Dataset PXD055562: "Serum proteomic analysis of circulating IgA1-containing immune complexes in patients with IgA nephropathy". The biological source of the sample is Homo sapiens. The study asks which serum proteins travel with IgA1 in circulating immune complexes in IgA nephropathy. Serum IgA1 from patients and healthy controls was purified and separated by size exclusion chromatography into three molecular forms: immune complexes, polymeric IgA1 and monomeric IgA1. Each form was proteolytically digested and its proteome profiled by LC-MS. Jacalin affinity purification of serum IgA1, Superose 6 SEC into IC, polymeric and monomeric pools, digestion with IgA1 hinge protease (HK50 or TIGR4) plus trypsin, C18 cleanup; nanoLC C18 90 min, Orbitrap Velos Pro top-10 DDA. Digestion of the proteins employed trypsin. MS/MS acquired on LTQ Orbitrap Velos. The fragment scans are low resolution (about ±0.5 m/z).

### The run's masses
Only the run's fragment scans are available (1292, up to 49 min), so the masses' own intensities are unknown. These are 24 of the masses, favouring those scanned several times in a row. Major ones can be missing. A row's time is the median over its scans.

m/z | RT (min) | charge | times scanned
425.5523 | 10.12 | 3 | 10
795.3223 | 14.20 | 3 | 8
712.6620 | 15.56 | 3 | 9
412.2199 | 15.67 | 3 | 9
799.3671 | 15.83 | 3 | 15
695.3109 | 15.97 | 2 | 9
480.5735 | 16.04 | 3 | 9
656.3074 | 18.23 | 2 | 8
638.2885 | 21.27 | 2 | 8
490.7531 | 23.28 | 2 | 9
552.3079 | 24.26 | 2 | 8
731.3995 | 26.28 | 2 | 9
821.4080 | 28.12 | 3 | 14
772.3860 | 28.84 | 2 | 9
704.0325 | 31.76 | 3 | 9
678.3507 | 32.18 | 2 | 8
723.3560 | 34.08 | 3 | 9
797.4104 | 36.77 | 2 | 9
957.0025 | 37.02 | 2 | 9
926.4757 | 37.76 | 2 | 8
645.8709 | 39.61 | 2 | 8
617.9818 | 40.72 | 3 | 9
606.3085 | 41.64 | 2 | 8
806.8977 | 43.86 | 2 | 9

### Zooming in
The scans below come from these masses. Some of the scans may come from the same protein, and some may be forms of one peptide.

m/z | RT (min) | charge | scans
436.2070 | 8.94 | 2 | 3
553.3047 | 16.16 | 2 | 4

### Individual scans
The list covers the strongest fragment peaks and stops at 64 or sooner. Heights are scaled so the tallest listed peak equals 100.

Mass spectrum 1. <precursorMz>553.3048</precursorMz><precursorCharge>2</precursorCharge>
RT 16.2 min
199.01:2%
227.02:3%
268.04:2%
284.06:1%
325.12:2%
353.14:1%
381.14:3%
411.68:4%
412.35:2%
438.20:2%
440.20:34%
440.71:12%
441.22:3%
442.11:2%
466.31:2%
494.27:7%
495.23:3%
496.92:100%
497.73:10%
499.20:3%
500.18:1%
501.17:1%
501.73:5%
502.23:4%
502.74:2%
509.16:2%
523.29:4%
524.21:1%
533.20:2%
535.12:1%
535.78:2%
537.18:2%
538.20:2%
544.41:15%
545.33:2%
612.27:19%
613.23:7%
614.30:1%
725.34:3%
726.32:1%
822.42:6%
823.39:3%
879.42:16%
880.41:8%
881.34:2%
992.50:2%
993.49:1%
Assigned peaks: none
Best hit: unidentified

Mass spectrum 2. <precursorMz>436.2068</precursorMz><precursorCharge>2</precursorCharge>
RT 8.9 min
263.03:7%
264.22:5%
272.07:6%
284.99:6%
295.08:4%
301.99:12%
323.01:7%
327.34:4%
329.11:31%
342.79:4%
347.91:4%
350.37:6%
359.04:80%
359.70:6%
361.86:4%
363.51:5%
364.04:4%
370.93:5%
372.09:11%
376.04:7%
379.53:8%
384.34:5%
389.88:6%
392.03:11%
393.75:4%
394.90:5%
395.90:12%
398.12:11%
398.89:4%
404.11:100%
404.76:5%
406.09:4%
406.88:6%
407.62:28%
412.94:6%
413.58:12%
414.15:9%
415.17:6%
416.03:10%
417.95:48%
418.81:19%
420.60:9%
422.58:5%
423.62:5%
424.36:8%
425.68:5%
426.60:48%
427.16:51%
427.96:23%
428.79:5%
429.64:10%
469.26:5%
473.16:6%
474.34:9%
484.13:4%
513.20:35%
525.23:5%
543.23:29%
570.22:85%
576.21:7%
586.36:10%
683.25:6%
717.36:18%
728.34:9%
Assigned peaks: b3 at 359.04, precursor-H2O 2+ at 427.16, y5 at 513.20, y3 at 329.11, b5 at 543.23, y4-H2O at 398.12, y4 at 416.03, y2 at 272.07, b5-H2O at 525.23
Best hit: M[+15.9949]NPPSGPR - 45%; else something unlisted - 55%
Protein: Melanopsin (OPN4, Q9UHM6), if the peptide is right

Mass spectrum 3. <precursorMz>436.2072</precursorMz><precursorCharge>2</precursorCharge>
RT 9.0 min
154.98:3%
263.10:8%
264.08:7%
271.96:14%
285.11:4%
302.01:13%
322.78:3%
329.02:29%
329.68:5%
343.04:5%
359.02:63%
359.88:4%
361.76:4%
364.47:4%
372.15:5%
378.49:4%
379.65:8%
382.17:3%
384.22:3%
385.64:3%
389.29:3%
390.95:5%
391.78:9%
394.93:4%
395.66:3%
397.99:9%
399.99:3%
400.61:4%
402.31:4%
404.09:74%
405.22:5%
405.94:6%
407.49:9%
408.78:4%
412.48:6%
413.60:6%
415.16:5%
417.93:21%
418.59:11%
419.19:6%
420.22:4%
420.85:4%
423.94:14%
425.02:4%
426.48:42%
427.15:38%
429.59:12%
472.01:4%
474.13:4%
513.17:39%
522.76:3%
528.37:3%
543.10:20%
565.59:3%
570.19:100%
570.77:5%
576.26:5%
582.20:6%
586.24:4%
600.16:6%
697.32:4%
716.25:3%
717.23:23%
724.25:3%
Assigned peaks: b3 at 359.02, y5 at 513.17, precursor-H2O 2+ at 427.15, y3 at 329.02, b5 at 543.10, y2 at 271.96, b6-H2O at 582.20, b6 at 600.16, b3 isotope at 359.88, b7 at 697.32, y7 at 724.25
Best hit: M[+15.9949]NPPSGPR - 85%; else something unlisted - 15%
Protein: Melanopsin (OPN4, Q9UHM6)

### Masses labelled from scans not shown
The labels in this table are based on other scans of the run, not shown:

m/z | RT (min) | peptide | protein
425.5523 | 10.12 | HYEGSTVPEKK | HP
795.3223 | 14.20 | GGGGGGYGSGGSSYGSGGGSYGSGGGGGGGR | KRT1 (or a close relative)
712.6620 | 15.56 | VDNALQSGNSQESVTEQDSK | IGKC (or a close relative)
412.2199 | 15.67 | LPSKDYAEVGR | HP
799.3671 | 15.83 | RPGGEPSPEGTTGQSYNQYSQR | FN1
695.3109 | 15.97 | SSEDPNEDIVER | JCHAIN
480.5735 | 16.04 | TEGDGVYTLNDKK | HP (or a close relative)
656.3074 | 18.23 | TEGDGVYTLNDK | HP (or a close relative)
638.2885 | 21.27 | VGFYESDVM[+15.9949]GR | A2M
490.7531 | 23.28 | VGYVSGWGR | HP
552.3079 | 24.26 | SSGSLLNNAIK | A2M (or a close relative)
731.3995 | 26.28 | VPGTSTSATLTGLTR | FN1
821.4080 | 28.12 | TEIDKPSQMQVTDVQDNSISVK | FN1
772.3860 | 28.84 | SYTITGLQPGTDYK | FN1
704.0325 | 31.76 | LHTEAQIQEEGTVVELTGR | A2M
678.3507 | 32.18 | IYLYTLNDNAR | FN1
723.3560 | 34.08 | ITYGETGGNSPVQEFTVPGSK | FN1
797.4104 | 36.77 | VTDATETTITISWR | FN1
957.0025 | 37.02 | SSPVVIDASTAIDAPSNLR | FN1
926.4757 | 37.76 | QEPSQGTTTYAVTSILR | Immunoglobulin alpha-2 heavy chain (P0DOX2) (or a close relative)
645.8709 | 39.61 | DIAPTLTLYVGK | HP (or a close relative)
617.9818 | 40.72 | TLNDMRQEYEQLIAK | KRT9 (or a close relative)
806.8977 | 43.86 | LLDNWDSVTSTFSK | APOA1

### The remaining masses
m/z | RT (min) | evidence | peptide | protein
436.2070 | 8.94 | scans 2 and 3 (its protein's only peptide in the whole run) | M[+15.9949]NPPSGPR | OPN4 (rests on one peptide)
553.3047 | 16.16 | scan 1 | unlabelled | -
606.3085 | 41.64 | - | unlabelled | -